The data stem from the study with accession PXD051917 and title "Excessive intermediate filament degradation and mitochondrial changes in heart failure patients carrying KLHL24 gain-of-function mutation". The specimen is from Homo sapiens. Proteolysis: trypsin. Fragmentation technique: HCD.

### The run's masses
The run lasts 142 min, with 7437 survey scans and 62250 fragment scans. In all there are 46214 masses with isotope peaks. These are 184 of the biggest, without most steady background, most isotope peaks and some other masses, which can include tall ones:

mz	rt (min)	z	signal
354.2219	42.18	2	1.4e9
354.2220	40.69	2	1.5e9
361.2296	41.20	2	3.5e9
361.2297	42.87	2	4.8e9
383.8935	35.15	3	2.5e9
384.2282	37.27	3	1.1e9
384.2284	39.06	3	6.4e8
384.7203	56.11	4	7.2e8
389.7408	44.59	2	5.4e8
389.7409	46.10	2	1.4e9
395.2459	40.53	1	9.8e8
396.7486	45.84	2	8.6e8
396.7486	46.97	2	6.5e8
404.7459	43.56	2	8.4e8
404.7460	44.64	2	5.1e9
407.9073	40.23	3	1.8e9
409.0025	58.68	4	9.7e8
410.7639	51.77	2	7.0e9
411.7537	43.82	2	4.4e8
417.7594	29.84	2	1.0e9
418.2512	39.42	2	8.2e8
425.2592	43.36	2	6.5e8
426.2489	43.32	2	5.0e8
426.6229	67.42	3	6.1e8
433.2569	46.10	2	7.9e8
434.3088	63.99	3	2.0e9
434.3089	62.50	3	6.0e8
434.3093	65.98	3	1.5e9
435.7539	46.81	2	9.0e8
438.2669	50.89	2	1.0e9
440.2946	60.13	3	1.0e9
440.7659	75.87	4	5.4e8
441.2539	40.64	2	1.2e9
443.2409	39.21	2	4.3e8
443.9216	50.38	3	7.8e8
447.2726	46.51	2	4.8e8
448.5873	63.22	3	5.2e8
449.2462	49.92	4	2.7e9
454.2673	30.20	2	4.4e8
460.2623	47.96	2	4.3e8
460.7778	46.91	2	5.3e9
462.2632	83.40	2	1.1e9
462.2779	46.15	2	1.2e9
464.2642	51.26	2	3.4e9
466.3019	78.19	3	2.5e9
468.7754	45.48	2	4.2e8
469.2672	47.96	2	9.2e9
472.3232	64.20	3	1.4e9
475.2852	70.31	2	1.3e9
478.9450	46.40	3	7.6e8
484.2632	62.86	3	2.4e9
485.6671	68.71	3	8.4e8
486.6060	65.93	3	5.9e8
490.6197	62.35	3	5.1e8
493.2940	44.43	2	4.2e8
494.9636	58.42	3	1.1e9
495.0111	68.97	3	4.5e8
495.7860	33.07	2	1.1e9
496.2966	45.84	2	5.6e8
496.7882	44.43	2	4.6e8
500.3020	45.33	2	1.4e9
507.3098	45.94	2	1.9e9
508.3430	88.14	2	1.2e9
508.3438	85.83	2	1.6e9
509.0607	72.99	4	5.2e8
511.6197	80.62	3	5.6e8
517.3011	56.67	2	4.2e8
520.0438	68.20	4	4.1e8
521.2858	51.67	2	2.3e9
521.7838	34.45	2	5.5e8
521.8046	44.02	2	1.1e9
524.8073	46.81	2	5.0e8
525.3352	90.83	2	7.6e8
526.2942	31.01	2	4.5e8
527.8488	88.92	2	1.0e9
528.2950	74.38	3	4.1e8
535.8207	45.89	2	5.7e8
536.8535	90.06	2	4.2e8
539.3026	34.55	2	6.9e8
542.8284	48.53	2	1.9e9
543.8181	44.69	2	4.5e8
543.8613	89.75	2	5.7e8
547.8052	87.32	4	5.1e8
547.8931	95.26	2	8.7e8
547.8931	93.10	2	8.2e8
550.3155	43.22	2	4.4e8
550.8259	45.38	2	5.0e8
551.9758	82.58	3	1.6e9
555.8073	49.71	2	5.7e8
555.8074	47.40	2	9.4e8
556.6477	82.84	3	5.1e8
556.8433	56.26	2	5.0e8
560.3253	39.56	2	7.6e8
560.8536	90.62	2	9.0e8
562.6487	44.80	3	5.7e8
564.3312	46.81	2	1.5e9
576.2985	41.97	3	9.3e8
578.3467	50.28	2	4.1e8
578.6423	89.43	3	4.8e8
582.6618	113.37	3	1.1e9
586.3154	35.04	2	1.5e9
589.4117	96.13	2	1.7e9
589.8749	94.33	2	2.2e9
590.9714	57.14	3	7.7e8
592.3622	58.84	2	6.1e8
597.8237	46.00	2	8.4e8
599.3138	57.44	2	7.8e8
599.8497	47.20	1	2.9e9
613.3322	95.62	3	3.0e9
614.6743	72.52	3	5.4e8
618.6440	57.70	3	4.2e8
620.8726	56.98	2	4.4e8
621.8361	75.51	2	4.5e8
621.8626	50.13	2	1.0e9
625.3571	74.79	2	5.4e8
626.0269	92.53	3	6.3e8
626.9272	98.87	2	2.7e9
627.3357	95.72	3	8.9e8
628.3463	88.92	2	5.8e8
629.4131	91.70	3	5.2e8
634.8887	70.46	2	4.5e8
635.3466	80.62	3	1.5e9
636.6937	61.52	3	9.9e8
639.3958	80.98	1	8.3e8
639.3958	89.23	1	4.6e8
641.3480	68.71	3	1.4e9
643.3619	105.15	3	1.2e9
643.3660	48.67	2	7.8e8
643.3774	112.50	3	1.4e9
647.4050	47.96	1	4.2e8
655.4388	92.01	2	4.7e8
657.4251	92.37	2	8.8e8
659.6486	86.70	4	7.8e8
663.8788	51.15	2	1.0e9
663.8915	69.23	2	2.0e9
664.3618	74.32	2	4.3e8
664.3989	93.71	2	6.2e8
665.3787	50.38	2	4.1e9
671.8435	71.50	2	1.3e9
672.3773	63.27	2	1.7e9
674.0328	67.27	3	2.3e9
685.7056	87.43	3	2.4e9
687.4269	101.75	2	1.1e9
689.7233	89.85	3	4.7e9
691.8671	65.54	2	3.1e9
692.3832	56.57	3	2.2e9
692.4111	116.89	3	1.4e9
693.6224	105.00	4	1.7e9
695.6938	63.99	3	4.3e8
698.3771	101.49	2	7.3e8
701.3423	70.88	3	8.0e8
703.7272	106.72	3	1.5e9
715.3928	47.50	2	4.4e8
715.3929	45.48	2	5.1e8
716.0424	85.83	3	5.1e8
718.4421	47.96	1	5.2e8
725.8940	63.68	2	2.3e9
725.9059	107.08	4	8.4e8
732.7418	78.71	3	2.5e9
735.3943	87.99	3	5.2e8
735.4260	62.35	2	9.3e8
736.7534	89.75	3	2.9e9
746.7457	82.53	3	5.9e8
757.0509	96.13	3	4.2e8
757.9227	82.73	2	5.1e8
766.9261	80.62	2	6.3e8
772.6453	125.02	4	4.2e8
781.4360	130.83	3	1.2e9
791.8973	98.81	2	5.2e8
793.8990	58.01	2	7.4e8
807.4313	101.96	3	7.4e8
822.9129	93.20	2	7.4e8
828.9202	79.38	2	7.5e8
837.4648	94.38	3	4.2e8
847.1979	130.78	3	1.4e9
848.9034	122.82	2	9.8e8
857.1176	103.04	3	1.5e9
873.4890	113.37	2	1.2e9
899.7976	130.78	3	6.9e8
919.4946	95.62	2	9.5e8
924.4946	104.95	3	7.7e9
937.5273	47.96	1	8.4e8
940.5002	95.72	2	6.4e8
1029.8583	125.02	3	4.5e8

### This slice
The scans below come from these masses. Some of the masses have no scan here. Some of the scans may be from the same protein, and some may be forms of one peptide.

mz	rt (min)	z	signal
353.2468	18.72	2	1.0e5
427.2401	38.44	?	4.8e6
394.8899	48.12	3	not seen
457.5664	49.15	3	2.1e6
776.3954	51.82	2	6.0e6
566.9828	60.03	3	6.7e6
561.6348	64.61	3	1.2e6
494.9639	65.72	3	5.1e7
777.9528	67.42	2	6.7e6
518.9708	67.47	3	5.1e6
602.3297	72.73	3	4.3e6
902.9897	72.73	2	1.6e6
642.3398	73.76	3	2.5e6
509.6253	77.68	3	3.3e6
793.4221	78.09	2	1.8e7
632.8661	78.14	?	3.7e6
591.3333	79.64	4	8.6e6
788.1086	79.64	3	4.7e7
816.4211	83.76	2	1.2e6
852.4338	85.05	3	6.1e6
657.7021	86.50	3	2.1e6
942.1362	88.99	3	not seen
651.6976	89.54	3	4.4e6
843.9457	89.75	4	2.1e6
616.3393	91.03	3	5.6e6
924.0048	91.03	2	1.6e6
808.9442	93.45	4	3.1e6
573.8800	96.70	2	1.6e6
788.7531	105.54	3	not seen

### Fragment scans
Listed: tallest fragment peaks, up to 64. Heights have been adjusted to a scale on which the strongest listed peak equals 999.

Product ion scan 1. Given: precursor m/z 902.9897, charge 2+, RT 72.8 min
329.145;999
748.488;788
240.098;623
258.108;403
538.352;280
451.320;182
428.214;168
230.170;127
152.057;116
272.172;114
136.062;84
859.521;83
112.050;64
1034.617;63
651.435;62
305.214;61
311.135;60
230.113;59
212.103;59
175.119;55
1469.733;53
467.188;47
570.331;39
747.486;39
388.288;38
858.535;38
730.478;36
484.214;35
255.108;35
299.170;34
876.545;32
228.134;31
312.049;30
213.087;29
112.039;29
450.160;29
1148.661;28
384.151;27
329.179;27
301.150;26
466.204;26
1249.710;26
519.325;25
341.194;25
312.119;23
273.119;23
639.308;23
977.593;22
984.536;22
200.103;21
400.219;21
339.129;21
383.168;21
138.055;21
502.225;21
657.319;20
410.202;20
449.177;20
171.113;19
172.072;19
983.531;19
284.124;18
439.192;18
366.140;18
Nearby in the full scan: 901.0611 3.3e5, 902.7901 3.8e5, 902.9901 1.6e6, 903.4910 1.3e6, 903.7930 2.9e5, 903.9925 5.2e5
Peaks accounted for: 451.320 [y1], 538.352 [y2], 651.435 [y3], 748.488 [y4], 876.545 [y5], 977.593 [y6], 1034.617 [y7], 1148.661 [y8], 1249.710 [y9], 258.108 [b2], 329.145 [b3], 428.214 [b4], 657.319 [b6], 730.478 [y4-18], 858.535 [y5-18], 859.521 [y5-17], 240.098 [b2-18], 311.135 [b3-18], 312.119 [b3-17], 410.202 [b4-18], 639.308 [b6-18], 230.113 [a2], 301.150 [a3], 400.219 [a4], 171.113 [internal AV], 172.072 [internal NG], 200.103 [internal QA], 228.134 [internal VQ], 255.108 [internal TNG-18], 273.119 [internal TNG], 299.170 [internal QAV], 329.179 [internal VQT], 305.214 [whole tag]
Proposed peptide: [Acetyl]-SQAVQTNGTQPLSK[TMTpro] 99%

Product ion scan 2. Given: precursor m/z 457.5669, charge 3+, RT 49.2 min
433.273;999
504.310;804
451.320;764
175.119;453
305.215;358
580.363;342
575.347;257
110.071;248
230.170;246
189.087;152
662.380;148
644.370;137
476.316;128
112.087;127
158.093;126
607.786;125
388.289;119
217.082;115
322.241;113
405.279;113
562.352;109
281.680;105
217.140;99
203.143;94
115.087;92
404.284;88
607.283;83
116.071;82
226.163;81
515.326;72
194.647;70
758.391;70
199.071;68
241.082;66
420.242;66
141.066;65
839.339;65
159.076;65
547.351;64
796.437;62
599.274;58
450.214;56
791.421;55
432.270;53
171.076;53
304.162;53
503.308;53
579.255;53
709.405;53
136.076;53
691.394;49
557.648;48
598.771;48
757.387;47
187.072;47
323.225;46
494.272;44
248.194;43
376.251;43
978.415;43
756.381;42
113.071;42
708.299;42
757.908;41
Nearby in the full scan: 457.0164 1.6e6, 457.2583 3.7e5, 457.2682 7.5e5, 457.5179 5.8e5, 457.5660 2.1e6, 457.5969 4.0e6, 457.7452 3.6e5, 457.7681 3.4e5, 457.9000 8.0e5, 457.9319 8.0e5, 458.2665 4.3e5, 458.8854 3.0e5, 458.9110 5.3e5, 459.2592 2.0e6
Peaks accounted for: 175.119 [y1], 450.214 [y4], 579.255 [y5], 708.299 [y6], 839.339 [y7], 376.251 [b1], 158.093 [y1-17], 978.415 [y8-17], 515.326 [b2-17], 112.087 [immonium R-17], 305.215 [whole tag]
Proposed peptide: [TMTpro]-ARMEEMGSR 90%

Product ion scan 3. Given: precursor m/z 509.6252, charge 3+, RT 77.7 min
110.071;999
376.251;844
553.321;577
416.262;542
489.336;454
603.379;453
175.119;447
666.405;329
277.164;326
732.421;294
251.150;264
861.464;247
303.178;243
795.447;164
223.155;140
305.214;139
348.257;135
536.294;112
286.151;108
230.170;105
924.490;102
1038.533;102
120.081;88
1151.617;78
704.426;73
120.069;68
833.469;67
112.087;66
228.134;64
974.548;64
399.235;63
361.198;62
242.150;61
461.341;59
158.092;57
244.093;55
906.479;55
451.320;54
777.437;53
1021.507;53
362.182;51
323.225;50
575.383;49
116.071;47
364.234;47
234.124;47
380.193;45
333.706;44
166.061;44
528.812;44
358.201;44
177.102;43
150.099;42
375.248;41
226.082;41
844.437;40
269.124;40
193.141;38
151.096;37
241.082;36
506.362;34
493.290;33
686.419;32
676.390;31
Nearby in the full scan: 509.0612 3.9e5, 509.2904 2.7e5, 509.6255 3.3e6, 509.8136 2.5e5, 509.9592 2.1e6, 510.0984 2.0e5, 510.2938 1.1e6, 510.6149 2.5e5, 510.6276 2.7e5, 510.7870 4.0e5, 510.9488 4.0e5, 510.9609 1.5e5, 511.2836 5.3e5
Peaks accounted for: 175.119 [y1], 303.178 [y2], 416.262 [y3], 553.321 [y4], 277.164 [y4^2+], 666.405 [y5], 333.706 [y5^2+], 795.447 [y6], 924.490 [y7], 1038.533 [y8], 1151.617 [y9], 376.251 [b1], 489.336 [b2], 603.379 [b3], 732.421 [b4], 861.464 [b5], 974.548 [b6], 158.092 [y1-17], 286.151 [y2-17], 399.235 [y3-17], 536.294 [y4-17], 777.437 [y6-18], 906.479 [y7-18], 1021.507 [y8-17], 844.437 [b5-17], 348.257 [a1], 461.341 [a2], 575.383 [a3], 704.426 [a4], 833.469 [a5], 223.155 [internal LH-28], 226.082 [internal NE-18], 228.134 [internal LN], 242.150 [internal LQ], 244.093 [internal NE], 251.150 [internal LH], 362.182 [internal ELH-18], 364.234 [internal LHL], 380.193 [internal ELH], 110.071 [immonium H], 112.087 [immonium R-17], 305.214 [whole tag]
Proposed peptide: [TMTpro]-ALNEELHLQR 99%

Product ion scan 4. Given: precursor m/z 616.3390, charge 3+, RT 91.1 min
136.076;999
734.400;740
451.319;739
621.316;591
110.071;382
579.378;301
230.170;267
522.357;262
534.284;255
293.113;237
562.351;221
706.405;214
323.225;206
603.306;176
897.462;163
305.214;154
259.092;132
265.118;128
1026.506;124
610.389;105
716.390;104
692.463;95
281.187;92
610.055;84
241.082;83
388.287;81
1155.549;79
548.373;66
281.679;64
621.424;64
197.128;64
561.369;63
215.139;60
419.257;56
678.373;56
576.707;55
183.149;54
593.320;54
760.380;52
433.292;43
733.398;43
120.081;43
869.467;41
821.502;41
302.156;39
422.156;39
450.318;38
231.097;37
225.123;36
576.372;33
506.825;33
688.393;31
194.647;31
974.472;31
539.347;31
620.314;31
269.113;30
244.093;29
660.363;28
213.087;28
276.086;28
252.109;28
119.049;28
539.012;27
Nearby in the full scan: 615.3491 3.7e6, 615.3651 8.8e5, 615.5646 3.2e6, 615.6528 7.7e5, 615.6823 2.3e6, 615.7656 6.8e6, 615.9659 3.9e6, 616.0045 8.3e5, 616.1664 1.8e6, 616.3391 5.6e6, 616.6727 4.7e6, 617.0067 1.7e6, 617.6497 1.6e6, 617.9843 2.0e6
Peaks accounted for: 451.319 [y1], 579.378 [y2], 692.463 [y3], 821.502 [y4], 419.257 [b1], 534.284 [b2], 621.316 [b3], 734.400 [b4], 897.462 [b5], 1026.506 [b6], 1155.549 [b7], 561.369 [y2-18], 562.351 [y2-17], 281.679 [y2-17^2+], 603.306 [b3-18], 716.390 [b4-18], 593.320 [a3], 706.405 [a4], 869.467 [a5], 231.097 [internal EE-28], 241.082 [internal EE-18], 259.092 [internal EE], 265.118 [internal YE-28], 293.113 [internal YE], 422.156 [internal YEE], 136.076 [immonium Y], 305.214 [whole tag]
Proposed peptide: [TMTpro]-NDSIYEELQK[TMTpro] 99%

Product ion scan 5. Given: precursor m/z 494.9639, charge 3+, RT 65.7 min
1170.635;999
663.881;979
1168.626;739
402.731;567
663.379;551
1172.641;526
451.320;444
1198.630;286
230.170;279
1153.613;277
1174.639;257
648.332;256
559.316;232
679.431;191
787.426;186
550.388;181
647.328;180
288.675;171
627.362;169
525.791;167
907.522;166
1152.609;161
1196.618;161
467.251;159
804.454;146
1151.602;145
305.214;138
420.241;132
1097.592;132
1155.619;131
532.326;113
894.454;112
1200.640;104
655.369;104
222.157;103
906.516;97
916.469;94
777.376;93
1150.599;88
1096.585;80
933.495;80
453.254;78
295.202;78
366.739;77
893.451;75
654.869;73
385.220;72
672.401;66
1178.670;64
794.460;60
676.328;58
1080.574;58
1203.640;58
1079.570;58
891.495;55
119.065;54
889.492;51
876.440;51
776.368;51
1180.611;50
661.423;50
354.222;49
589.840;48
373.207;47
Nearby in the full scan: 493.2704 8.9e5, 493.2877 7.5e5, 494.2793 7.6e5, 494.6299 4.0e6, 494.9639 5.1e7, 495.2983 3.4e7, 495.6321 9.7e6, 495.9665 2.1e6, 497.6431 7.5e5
Peaks accounted for: 451.320 [y1], 550.388 [y2], 679.431 [y3], 794.460 [y4], 532.326 [y6^2+], 420.241 [b1], 288.675 [b2^2+], 804.454 [b4], 402.731 [b4^2+], 933.495 [b5], 467.251 [b5^2+], 661.423 [y3-18], 559.316 [b2-17], 672.401 [b3-17], 787.426 [b4-17], 916.469 [b5-17], 385.220 [internal RLD], 305.214 [whole tag]
Proposed peptide: [TMTpro]-DRLDEVK[TMTpro] 99%

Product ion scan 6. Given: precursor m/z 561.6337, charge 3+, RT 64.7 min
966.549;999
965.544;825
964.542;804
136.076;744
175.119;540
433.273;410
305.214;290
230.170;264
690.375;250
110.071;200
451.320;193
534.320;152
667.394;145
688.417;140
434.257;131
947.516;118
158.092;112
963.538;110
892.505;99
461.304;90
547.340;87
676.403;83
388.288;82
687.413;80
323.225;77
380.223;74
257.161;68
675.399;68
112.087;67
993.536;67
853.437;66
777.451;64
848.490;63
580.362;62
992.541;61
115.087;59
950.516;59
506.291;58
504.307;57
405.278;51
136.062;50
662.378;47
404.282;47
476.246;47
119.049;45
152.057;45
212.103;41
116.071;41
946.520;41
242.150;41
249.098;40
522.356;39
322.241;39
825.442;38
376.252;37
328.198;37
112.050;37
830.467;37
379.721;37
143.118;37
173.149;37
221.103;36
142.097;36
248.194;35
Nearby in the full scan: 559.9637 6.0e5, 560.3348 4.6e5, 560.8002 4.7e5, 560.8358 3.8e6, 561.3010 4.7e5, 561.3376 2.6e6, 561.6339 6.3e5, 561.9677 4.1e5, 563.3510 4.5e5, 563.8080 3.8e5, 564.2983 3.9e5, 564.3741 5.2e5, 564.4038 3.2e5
Peaks accounted for: 451.320 [y1], 580.362 [y2], 667.394 [y3], 433.273 [b1], 690.375 [b3], 853.437 [b4], 405.278 [a1], 534.320 [a2], 662.378 [a3], 825.442 [a4], 136.076 [immonium Y], 305.214 [whole tag]
Proposed peptide: [TMTpro]-QEQYYSEK[TMTpro] 99%

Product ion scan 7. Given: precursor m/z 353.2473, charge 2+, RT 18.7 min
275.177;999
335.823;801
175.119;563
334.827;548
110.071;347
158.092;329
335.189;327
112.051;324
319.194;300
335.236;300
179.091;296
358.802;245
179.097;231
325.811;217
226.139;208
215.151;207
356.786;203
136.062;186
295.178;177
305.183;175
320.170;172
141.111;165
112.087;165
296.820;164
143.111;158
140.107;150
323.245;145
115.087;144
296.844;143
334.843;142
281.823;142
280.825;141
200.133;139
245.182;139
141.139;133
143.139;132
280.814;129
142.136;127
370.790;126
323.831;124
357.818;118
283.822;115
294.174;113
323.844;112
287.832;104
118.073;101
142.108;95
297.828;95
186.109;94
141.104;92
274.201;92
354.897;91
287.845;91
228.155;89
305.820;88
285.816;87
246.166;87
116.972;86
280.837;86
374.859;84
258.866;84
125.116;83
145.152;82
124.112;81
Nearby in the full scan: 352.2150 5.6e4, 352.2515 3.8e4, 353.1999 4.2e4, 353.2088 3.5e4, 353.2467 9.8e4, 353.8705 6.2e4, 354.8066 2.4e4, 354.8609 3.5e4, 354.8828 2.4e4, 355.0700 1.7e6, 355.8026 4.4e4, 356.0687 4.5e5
Peaks accounted for: no assignments
Proposed peptide: unassigned

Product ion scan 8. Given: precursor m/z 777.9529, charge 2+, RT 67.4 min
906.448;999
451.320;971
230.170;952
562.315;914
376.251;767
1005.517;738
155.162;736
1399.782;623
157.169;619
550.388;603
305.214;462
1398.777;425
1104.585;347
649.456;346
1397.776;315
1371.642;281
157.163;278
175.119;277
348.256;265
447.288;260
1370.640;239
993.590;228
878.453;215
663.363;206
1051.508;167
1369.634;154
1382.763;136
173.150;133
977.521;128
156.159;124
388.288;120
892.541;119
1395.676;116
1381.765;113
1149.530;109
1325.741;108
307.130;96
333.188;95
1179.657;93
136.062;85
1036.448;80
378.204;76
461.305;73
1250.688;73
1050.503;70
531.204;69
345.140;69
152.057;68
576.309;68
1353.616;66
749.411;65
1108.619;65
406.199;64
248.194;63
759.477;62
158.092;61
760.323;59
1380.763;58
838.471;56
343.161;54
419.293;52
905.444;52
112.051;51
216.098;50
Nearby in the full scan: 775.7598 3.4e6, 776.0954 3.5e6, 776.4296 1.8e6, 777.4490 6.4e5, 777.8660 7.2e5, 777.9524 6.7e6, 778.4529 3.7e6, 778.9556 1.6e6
Peaks accounted for: 451.320 [y1], 550.388 [y2], 649.456 [y3], 892.541 [y5], 993.590 [y6], 1108.619 [y7], 1179.657 [y8], 376.251 [b1], 447.288 [b2], 562.315 [b3], 663.363 [b4], 906.448 [b6], 1005.517 [b7], 1104.585 [b8], 348.256 [a1], 419.293 [a2], 878.453 [a6], 977.521 [a7], 216.098 [internal TN], 343.161 [internal NEV], 345.140 [internal TNE], 305.214 [whole tag]
Proposed peptide: [TMTpro]-AADTNEVVK[TMTpro] 99%

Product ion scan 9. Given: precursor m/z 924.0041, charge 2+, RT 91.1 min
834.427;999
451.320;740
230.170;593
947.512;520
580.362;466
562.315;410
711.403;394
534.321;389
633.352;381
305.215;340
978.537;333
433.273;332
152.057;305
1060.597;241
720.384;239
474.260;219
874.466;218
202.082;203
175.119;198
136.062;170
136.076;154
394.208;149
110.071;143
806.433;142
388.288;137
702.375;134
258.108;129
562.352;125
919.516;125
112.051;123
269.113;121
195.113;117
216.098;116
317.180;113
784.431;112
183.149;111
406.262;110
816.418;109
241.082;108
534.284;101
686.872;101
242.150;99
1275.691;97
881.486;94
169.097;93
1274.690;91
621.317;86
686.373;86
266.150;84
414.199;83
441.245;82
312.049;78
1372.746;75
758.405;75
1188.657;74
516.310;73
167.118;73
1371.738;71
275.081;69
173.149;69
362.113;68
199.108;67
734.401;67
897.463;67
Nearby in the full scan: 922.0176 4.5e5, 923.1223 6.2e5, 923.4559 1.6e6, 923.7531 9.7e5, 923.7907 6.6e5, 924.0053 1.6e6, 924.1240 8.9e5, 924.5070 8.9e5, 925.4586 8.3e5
Same neutral mass as scan 4, at another charge and at about the same time. Recurring here: that scan's b2, b3, b4, b5 and y1.
Peaks accounted for: 451.320 [y1], 534.284 [b2], 621.317 [b3], 734.401 [b4], 897.463 [b5], 562.352 [y2-17], 136.076 [immonium Y], 305.215 [whole tag]
Proposed peptide: [TMTpro]-NDSIYEELQK[TMTpro] 90%

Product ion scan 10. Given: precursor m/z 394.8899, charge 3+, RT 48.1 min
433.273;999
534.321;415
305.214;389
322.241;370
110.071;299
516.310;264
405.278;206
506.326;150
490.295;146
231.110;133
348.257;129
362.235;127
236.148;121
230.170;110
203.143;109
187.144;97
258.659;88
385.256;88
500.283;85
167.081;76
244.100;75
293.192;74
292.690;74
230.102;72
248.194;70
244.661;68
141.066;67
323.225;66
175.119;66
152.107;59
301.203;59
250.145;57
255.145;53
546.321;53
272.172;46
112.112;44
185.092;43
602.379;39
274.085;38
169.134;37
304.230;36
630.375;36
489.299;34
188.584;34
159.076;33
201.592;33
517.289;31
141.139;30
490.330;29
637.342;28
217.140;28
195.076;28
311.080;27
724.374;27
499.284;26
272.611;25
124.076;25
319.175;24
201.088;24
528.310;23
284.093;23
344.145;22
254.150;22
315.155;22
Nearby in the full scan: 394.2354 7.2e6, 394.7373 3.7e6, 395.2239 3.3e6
Peaks accounted for: 175.119 [y1], 272.172 [y2], 385.256 [y3], 500.283 [y4], 637.342 [y5], 319.175 [y5^2+], 724.374 [y6], 362.235 [b1], 546.321 [b3], 255.145 [y2-17], 528.310 [b3-18], 110.071 [immonium H], 305.214 [whole tag]
Proposed peptide: [TMTpro]-GPSHDLPR 90%

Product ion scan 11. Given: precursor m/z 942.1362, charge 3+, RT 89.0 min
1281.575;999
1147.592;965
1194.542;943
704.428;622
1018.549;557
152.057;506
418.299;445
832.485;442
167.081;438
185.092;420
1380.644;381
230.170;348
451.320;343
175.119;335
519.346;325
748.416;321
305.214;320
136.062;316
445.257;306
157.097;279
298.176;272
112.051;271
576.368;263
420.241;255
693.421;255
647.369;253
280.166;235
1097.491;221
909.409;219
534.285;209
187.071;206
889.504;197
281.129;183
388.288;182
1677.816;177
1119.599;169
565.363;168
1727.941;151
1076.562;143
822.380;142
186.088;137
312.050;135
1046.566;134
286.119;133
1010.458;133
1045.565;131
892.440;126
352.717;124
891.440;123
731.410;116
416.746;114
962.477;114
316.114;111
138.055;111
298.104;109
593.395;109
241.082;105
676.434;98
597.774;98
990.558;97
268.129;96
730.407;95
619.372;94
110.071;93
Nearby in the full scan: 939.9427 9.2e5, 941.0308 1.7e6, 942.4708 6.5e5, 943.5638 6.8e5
Peaks accounted for: 175.119 [y1], 822.380 [y7], 909.409 [y8], 1010.458 [y9], 1097.491 [y10], 1194.542 [y11], 597.774 [y11^2+], 1281.575 [y12], 1380.644 [y13], 1677.816 [y16], 418.299 [b1], 519.346 [b2], 576.368 [b3], 704.428 [b4], 832.485 [b5], 889.504 [b6], 1018.549 [b7], 1147.592 [b8], 676.434 [a4], 990.558 [a7], 1119.599 [a8], 157.097 [internal PS-28], 167.081 [internal PS-18], 185.092 [internal PS], 186.088 [internal GQ], 187.071 [internal GE], 280.166 [internal PSL-18], 298.104 [internal GEE-18], 298.176 [internal PSL], 316.114 [internal GEE], 305.214 [whole tag]
Proposed peptide: [TMTpro]-LTGQQGEEPSLVSPSTSC[Carbamidomethyl]GSLTER 99%

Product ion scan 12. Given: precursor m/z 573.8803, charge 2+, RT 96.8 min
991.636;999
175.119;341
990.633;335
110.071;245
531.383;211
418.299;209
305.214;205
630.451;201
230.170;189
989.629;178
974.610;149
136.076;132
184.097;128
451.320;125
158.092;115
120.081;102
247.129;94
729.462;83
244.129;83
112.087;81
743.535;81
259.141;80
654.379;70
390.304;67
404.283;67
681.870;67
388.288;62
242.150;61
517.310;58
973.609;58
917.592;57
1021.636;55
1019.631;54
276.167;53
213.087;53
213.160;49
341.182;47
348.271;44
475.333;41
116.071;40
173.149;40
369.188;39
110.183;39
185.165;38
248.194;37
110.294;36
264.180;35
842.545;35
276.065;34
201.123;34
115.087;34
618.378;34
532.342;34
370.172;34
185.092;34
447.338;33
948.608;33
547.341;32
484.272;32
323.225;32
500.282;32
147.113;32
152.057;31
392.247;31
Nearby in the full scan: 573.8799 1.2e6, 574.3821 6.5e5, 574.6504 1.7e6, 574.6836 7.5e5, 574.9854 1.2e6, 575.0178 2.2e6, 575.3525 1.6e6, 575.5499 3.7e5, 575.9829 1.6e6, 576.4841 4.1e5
Peaks accounted for: 175.119 [y1], 276.167 [y2], 517.310 [y4], 729.462 [y6], 418.299 [b1], 531.383 [b2], 630.451 [b3], 743.535 [b4], 158.092 [y1-17], 259.141 [y2-17], 500.282 [y4-17], 390.304 [a1], 112.087 [immonium R-17], 305.214 [whole tag]
Proposed peptide: [TMTpro]-LLVLQTR 99%

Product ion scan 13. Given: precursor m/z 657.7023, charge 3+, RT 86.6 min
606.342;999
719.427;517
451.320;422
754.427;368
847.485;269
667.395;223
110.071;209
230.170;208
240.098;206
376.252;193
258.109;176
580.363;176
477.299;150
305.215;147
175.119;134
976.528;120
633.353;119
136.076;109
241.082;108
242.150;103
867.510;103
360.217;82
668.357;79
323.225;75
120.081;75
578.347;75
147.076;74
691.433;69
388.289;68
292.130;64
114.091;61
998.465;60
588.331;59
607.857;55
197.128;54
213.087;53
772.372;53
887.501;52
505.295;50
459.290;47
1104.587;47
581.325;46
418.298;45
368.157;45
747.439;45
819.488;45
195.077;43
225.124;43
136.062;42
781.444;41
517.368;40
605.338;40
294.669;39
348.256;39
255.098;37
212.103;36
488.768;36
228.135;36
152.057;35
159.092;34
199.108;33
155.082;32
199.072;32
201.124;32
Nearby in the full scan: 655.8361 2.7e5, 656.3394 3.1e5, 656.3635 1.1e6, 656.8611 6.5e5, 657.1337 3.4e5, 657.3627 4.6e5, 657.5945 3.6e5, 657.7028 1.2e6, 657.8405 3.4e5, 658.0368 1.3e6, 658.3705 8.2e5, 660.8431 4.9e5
Peaks accounted for: 451.320 [y1], 580.363 [y2], 667.395 [y3], 754.427 [y4], 867.510 [y5], 376.252 [b1], 477.299 [b2], 606.342 [b3], 719.427 [b4], 847.485 [b5], 976.528 [b6], 1104.587 [b7], 459.290 [b2-18], 588.331 [b3-18], 348.256 [a1], 578.347 [a3], 691.433 [a4], 819.488 [a5], 201.124 [internal LS], 240.098 [internal QE-18], 242.150 [internal LQ], 258.109 [internal QE], 305.215 [whole tag]
Proposed peptide: [TMTpro]-ATELQEQLSSEK[TMTpro] 99%

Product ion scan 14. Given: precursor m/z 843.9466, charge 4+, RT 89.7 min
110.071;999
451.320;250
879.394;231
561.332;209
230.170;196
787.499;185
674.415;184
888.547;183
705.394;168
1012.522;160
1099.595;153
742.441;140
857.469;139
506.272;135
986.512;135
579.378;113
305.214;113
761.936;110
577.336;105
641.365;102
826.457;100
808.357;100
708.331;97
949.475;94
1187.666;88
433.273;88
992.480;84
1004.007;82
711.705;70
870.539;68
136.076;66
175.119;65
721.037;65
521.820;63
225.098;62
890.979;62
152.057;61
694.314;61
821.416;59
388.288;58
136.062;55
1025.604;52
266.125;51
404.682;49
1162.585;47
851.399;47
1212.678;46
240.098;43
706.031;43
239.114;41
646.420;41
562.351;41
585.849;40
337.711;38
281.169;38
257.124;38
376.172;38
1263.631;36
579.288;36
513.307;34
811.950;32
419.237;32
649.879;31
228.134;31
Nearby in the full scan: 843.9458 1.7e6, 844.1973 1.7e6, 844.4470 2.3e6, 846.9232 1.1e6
Peaks accounted for: 451.320 [y1], 579.378 [y2], 742.441 [y3], 857.469 [y4], 986.512 [y5], 1099.595 [y6], 1212.678 [y7], 433.273 [b1], 561.332 [b2], 674.415 [b3], 787.499 [b4], 888.547 [b5], 1025.604 [b6], 513.307 [b6^2+], 577.336 [b7^2+], 641.365 [b8^2+], 705.394 [b9^2+], 761.936 [b10^2+], 826.457 [b11^2+], 890.979 [b12^2+], 1012.522 [b14^2+], 721.037 [b15^3+], 562.351 [y2-17], 870.539 [b5-18], 1004.007 [b14-17^2+], 646.420 [a3], 239.114 [internal TH], 257.124 [internal QQ], 266.125 [internal HQ], 110.071 [immonium H], 136.076 [immonium Y], 305.214 [whole tag]
Proposed peptide: [TMTpro]-QQILTHQQQLEEQDHLLEDYQK[TMTpro] 99%

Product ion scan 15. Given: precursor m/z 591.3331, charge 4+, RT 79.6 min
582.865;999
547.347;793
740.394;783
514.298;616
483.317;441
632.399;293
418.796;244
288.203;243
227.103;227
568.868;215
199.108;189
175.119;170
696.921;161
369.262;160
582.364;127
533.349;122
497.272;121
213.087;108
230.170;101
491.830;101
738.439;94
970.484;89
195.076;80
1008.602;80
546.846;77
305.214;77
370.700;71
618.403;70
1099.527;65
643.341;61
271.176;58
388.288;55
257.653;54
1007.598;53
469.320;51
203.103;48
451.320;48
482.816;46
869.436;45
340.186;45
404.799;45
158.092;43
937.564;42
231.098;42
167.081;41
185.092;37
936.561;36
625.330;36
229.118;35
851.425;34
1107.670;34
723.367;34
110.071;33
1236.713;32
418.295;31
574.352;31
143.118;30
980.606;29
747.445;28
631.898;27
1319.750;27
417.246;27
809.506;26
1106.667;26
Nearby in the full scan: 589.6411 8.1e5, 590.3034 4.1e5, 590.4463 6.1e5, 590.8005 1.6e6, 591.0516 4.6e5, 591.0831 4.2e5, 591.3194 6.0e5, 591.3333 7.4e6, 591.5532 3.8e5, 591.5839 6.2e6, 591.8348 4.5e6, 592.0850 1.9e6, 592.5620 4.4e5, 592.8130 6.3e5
Peaks accounted for: 175.119 [y1], 288.203 [y2], 417.246 [y3], 514.298 [y4], 257.653 [y4^2+], 643.341 [y5], 740.394 [y6], 370.700 [y6^2+], 869.436 [y7], 970.484 [y8], 1099.527 [y9], 369.262 [b1^2+], 418.796 [b2^2+], 483.317 [b3^2+], 547.347 [b4^2+], 582.865 [b5^2+], 632.399 [b6^2+], 696.921 [b7^2+], 747.445 [b8^2+], 158.092 [y1-17], 271.176 [y2-17], 497.272 [y4-17], 625.330 [y5-18], 723.367 [y6-17], 851.425 [y7-18], 574.352 [b5-17^2+], 738.439 [b8-18^2+], 199.108 [internal EP-28], 203.103 [internal ET-28], 213.087 [internal ET-18], 227.103 [internal EP], 229.118 [internal VE], 231.098 [internal ET], 340.186 [internal PEL], 305.214 [whole tag]
Proposed peptide: [TMTpro]-K[TMTpro]VEQAVETEPEPELR 99%

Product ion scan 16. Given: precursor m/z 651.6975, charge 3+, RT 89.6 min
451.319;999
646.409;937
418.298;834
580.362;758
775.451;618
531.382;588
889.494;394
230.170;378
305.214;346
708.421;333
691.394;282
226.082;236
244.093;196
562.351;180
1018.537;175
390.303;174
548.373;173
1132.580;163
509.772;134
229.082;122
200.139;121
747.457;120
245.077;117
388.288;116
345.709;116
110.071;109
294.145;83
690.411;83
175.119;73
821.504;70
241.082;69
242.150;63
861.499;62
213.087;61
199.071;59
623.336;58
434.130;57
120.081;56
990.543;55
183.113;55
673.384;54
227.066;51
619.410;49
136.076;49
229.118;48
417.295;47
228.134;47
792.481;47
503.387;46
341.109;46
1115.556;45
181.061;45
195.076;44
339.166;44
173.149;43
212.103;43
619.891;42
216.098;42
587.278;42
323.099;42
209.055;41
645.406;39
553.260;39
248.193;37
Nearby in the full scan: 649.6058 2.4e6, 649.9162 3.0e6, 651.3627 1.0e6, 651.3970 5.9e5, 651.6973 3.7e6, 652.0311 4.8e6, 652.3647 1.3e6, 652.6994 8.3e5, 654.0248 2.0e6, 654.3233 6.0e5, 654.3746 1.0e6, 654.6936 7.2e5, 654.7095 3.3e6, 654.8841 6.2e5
Peaks accounted for: 451.319 [y1], 580.362 [y2], 708.421 [y3], 821.504 [y4], 418.298 [b1], 531.382 [b2], 646.409 [b3], 775.451 [b4], 889.494 [b5], 1018.537 [b6], 1132.580 [b7], 562.351 [y2-18], 690.411 [y3-18], 691.394 [y3-17], 345.709 [y3-18^2+], 1115.556 [b7-17], 390.303 [a1], 503.387 [a2], 747.457 [a4], 861.499 [a5], 990.543 [a6], 200.139 [internal NL-28], 216.098 [internal EN-28], 226.082 [internal EN-18], 227.066 [internal DE-18], 228.134 [internal NL], 229.118 [internal LD], 242.150 [internal LQ], 244.093 [internal EN], 245.077 [internal DE], 305.214 [whole tag]
Proposed peptide: [TMTpro]-LLDENENLQEK[TMTpro] 99%

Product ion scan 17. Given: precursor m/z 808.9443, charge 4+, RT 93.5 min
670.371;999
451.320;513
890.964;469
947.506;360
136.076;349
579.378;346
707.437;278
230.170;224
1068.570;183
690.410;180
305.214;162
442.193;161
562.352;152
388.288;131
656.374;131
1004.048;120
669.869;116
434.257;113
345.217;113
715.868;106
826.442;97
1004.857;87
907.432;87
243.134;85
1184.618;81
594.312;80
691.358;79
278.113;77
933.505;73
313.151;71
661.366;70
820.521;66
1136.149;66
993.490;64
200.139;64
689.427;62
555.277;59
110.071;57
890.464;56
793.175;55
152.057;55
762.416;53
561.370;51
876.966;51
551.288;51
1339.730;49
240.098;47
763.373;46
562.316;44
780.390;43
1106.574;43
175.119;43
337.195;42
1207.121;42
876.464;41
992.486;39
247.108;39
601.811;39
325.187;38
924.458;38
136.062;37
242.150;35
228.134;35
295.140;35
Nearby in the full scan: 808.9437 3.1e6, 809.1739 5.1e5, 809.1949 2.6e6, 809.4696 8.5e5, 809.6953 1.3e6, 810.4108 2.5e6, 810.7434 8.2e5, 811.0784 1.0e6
Peaks accounted for: 451.320 [y1], 579.378 [y2], 707.437 [y3], 820.521 [y4], 434.257 [b1], 562.316 [b2], 691.358 [b3], 907.432 [b5], 1339.730 [b6], 670.371 [b6^2+], 762.416 [b8^2+], 826.442 [b9^2+], 890.964 [b10^2+], 947.506 [b11^2+], 1004.048 [b12^2+], 1068.570 [b13^2+], 1207.121 [b15^2+], 561.370 [y2-18], 562.352 [y2-17], 689.427 [y3-18], 690.410 [y3-17], 661.366 [b6-18^2+], 200.139 [internal NI-28], 228.134 [internal NI], 242.150 [internal IQ], 243.134 [internal EL], 278.113 [internal YN], 295.140 [internal PSQ-18], 313.151 [internal PSQ], 442.193 [internal PSQE], 555.277 [internal PSQEL], 136.076 [immonium Y], 305.214 [whole tag]
Proposed peptide: [TMTpro]-EQESEK[TMTpro]PSQELLEYNIQQK[TMTpro] 99%

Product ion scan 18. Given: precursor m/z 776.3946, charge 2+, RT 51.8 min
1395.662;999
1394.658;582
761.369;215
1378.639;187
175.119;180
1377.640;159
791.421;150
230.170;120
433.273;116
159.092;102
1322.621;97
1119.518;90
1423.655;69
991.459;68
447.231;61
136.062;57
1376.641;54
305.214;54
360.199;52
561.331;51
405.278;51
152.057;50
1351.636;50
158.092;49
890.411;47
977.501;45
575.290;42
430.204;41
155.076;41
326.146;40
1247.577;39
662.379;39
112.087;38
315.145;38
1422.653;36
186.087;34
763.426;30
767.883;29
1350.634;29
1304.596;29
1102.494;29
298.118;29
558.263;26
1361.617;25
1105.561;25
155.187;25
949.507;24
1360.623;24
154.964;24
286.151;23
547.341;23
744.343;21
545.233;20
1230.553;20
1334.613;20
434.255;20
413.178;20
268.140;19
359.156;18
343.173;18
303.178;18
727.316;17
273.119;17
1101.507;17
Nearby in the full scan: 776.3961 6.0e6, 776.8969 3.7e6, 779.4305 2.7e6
Peaks accounted for: 175.119 [y1], 303.178 [y2], 360.199 [y3], 447.231 [y4], 575.290 [y5], 761.369 [y6], 890.411 [y7], 991.459 [y8], 1119.518 [y9], 433.273 [b1], 561.331 [b2], 662.379 [b3], 791.421 [b4], 977.501 [b5], 1105.561 [b6], 158.092 [y1-17], 286.151 [y2-17], 343.173 [y3-17], 430.204 [y4-17], 558.263 [y5-17], 744.343 [y6-17], 1101.507 [y9-18], 1102.494 [y9-17], 405.278 [a1], 763.426 [a4], 949.507 [a5], 767.883 [precursor-17^2+], 273.119 [internal QSG], 359.156 [internal QTE], 545.233 [internal QTEW], 112.087 [immonium R-17], 159.092 [immonium W], 305.214 [whole tag]
Proposed peptide: [TMTpro]-QQTEWQSGQR 99%

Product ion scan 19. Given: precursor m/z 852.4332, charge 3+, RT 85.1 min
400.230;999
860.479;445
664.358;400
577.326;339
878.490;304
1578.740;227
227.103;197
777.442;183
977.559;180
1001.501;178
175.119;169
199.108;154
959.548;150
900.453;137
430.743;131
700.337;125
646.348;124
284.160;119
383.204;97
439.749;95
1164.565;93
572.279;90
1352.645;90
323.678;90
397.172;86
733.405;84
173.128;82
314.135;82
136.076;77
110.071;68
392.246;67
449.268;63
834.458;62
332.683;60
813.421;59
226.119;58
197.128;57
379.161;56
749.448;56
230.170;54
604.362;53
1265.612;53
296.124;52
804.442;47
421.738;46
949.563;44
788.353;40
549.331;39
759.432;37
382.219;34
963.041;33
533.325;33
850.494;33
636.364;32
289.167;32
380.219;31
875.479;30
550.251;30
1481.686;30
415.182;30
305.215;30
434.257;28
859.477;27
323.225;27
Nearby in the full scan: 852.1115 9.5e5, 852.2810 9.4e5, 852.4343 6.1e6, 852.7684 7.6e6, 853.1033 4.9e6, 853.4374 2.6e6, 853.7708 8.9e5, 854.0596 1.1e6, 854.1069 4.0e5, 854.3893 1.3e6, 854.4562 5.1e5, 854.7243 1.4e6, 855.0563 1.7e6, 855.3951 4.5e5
Peaks accounted for: 175.119 [y1], 400.230 [y3], 572.279 [y5], 700.337 [y6], 813.421 [y7], 900.453 [y8], 1001.501 [y9], 1164.565 [y10], 1265.612 [y11], 1352.645 [y12], 1481.686 [y13], 1578.740 [y14], 392.246 [b1], 449.268 [b2], 577.326 [b3], 664.358 [b4], 777.442 [b5], 878.490 [b6], 977.559 [b7], 382.219 [y3-18], 383.204 [y3-17], 646.348 [b4-18], 759.432 [b5-18], 860.479 [b6-18], 959.548 [b7-18], 549.331 [a3], 636.364 [a4], 749.448 [a5], 850.494 [a6], 949.563 [a7], 197.128 [internal VP], 199.108 [internal PE-28], 226.119 [internal PQ], 227.103 [internal PE], 296.124 [internal PES-18], 314.135 [internal PES], 415.182 [internal PEST], 136.076 [immonium Y], 305.215 [whole tag]
Proposed peptide: [TMTpro]-SGQSLTVPESTYTSIQGDPQR 99%

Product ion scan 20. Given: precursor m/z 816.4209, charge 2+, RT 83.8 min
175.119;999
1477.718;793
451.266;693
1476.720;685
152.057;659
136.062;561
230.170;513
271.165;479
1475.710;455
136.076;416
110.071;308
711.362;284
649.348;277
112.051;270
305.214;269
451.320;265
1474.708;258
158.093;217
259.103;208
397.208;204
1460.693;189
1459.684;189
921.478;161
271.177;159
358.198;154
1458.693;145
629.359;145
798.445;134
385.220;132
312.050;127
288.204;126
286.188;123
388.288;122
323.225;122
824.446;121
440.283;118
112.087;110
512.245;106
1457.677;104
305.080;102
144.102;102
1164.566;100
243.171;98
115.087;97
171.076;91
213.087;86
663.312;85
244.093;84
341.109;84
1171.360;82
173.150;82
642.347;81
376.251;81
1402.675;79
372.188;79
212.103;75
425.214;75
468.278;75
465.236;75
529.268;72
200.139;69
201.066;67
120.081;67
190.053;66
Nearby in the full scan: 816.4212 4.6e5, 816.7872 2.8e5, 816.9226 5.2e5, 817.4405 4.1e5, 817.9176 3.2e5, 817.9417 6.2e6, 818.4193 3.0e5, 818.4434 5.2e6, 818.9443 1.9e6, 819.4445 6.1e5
Peaks accounted for: 175.119 [y1], 288.204 [y2], 451.266 [y3], 921.478 [y7], 1164.566 [y9], 468.278 [b1], 711.362 [b3], 824.446 [b4], 158.093 [y1-17], 271.177 [y2-17], 663.312 [y5-17], 440.283 [a1], 112.087 [immonium R-17], 136.076 [immonium Y], 305.214 [whole tag]
Proposed peptide: [TMTpro]-YNEIQNDYLR 99%

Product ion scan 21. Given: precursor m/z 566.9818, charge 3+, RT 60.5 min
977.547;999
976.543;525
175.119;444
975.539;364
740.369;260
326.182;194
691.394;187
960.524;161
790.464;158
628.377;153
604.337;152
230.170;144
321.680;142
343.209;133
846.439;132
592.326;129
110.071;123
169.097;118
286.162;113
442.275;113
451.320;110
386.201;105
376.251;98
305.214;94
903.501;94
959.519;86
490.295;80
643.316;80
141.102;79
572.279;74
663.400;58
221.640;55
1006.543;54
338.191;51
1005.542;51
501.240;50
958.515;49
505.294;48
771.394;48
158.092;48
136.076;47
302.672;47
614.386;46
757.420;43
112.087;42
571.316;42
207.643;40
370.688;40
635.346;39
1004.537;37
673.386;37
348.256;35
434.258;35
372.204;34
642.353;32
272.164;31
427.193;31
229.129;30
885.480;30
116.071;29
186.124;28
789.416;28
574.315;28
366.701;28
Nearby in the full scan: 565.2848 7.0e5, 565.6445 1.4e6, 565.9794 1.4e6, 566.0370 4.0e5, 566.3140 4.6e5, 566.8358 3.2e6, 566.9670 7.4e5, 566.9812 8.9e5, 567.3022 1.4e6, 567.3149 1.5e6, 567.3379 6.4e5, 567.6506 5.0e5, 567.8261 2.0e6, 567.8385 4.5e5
Peaks accounted for: 451.320 [y1], 614.386 [y2], 442.275 [b1], 221.640 [b1^2+], 571.316 [b2], 286.162 [b2^2+], 642.353 [b3], 321.680 [b3^2+], 771.394 [b4], 386.201 [b4^2+], 110.071 [immonium H], 136.076 [immonium Y], 305.214 [whole tag]
Proposed peptide: [TMTpro]-HEAEVTNYK[TMTpro] 90%
Probably mixed in: [TMTpro]-AESVVPAR (2+, m/z 566.84): 175.119 [y1], 343.209 [y3], 505.294 [b2], 592.326 [b3], 628.377 [y6], 691.394 [b4], 757.420 [y7], 790.464 [b5]

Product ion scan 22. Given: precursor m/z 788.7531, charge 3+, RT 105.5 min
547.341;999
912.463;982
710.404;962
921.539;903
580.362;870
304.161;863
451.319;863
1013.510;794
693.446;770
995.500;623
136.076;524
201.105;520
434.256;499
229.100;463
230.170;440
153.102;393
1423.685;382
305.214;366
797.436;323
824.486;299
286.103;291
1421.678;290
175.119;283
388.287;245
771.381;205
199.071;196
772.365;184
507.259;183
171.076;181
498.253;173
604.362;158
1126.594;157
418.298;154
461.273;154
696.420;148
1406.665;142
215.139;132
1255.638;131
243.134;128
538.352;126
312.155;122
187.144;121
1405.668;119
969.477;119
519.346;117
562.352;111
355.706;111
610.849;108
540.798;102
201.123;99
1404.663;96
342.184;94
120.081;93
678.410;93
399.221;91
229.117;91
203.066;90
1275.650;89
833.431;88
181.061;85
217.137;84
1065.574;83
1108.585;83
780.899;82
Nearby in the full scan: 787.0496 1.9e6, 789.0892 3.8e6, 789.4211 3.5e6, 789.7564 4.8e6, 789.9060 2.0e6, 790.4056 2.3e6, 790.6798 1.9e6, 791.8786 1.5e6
Peaks accounted for: 451.319 [y1], 580.362 [y2], 693.446 [y3], 824.486 [y4], 921.539 [y5], 461.273 [y5^2+], 434.256 [b1], 547.341 [b2], 710.404 [b3], 797.436 [b4], 912.463 [b5], 1013.510 [b6], 1126.594 [b7], 1255.638 [b8], 562.352 [y2-18], 995.500 [b6-18], 1108.585 [b7-18], 519.346 [a2], 187.144 [internal TL-28], 201.105 [internal PM-28], 203.066 [internal SD], 215.139 [internal TL], 229.100 [internal PM], 243.134 [internal LE], 342.184 [internal PML], 136.076 [immonium Y], 305.214 [whole tag]
Proposed peptide: [TMTpro]-EIYSDTLESTPMLEK[TMTpro] 99%

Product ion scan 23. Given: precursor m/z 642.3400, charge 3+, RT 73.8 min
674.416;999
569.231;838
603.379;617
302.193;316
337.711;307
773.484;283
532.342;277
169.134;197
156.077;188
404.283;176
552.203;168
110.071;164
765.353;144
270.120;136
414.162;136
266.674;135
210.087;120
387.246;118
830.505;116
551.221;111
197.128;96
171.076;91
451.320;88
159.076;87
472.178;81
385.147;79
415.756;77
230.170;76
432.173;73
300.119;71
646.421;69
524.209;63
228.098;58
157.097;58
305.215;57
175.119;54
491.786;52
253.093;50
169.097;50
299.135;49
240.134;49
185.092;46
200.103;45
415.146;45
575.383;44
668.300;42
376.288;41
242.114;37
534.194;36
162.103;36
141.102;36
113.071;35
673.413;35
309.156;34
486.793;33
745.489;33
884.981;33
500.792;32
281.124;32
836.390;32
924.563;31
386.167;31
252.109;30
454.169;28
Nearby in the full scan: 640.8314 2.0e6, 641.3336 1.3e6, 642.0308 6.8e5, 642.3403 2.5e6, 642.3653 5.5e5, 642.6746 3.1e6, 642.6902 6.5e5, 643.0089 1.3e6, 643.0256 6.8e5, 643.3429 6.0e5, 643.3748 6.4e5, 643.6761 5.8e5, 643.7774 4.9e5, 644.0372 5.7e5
Peaks accounted for: 156.077 [y1], 270.120 [y2], 385.147 [y3], 472.178 [y4], 569.231 [y5], 668.300 [y6], 765.353 [y7], 836.390 [y8], 404.283 [b1], 532.342 [b2], 603.379 [b3], 674.416 [b4], 773.484 [b5], 830.505 [b6], 252.109 [y2-18], 253.093 [y2-17], 454.169 [y4-18], 551.221 [y5-18], 552.203 [y5-17], 376.288 [a1], 575.383 [a3], 646.421 [a4], 745.489 [a5], 141.102 [internal AP-28], 157.097 [internal VG], 159.076 [internal GT], 169.097 [internal AP], 169.134 [internal PV-28], 185.092 [internal PS], 197.128 [internal PV], 200.103 [internal QA], 240.134 [internal AAP], 300.119 [internal PSD], 414.162 [internal PSDN], 110.071 [immonium H], 305.215 [whole tag]
Proposed peptide: [TMTpro]-VQAAVGTSAAPVPSDNH 99%

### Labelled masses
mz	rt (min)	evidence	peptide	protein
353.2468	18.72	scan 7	unknown	-
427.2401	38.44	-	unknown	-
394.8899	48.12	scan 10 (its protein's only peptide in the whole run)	[TMTpro]-GPSHDLPR	HECA (rests on one peptide)
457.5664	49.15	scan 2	[TMTpro]-ARMEEMGSR	APOE
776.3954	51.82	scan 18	[TMTpro]-QQTEWQSGQR	APOE
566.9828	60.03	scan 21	[TMTpro]-HEAEVTNYK[TMTpro]	AKAP9
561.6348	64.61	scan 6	[TMTpro]-QEQYYSEK[TMTpro]	PLCB1
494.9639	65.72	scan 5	[TMTpro]-DRLDEVK[TMTpro]	APOE
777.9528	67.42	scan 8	[TMTpro]-AADTNEVVK[TMTpro]	INPP5A
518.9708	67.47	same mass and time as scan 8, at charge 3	[TMTpro]-AADTNEVVK[TMTpro]	INPP5A
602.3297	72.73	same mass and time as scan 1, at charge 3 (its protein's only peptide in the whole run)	[Acetyl]-SQAVQTNGTQPLSK[TMTpro]	RNF2 (rests on one peptide)
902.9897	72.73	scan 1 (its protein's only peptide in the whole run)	[Acetyl]-SQAVQTNGTQPLSK[TMTpro]	RNF2 (rests on one peptide)
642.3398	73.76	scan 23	[TMTpro]-VQAAVGTSAAPVPSDNH	APOE
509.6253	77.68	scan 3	[TMTpro]-ALNEELHLQR	AKAP9
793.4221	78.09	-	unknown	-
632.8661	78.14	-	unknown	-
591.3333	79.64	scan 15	[TMTpro]-K[TMTpro]VEQAVETEPEPELR	APOE
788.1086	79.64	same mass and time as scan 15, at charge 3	[TMTpro]-K[TMTpro]VEQAVETEPEPELR	APOE
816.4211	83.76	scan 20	[TMTpro]-YNEIQNDYLR	PLCB1
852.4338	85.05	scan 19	[TMTpro]-SGQSLTVPESTYTSIQGDPQR	PAG1
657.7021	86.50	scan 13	[TMTpro]-ATELQEQLSSEK[TMTpro]	AKAP9
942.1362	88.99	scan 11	[TMTpro]-LTGQQGEEPSLVSPSTSC[Carbamidomethyl]GSLTER	AKAP9
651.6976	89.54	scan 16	[TMTpro]-LLDENENLQEK[TMTpro]	PAG1
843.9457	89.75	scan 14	[TMTpro]-QQILTHQQQLEEQDHLLEDYQK[TMTpro]	AKAP9
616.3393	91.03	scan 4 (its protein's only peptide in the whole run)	[TMTpro]-NDSIYEELQK[TMTpro]	FHIT (rests on one peptide)
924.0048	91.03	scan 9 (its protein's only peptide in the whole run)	[TMTpro]-NDSIYEELQK[TMTpro]	FHIT (rests on one peptide)
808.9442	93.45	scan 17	[TMTpro]-EQESEK[TMTpro]PSQELLEYNIQQK[TMTpro]	AKAP9
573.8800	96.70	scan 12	[TMTpro]-LLVLQTR	AKAP9
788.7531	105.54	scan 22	[TMTpro]-EIYSDTLESTPMLEK[TMTpro]	INPP5A

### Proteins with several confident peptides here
- Scans 2, 5, 15, 18 and 23: 5 peptides of Apolipoprotein E (APOE, P02649). These scans cover residues 19-43, 234-242, 245-251 and 301-317 of its 317 residues.
- Scans 3, 11, 12, 13, 14, 17 and 21: 7 peptides of A-kinase anchor protein 9 (AKAP9, Q99996). These scans cover residues 268-289, 589-597, 895-904, 1270-1276, 3111-3129, 3147-3158 and 3564-3587 of its 3907 residues.
- Scans 6 and 20: 2 peptides of 1-phosphatidylinositol 4,5-bisphosphate phosphodiesterase beta-1 (PLCB1, Q9NQ66). These scans cover residues 952-961 and 1021-1028 of its 1216 residues.
- Scans 8 and 22: 2 peptides of Inositol polyphosphate-5-phosphatase A (INPP5A, Q14642). These scans cover residues 134-148 and 257-265 of its 412 residues.
- Scans 16 and 19: 2 peptides of Phosphoprotein associated with glycosphingolipid-enriched microdomains 1 (PAG1, Q9NWQ8). These scans cover residues 264-274 and 330-350 of its 432 residues.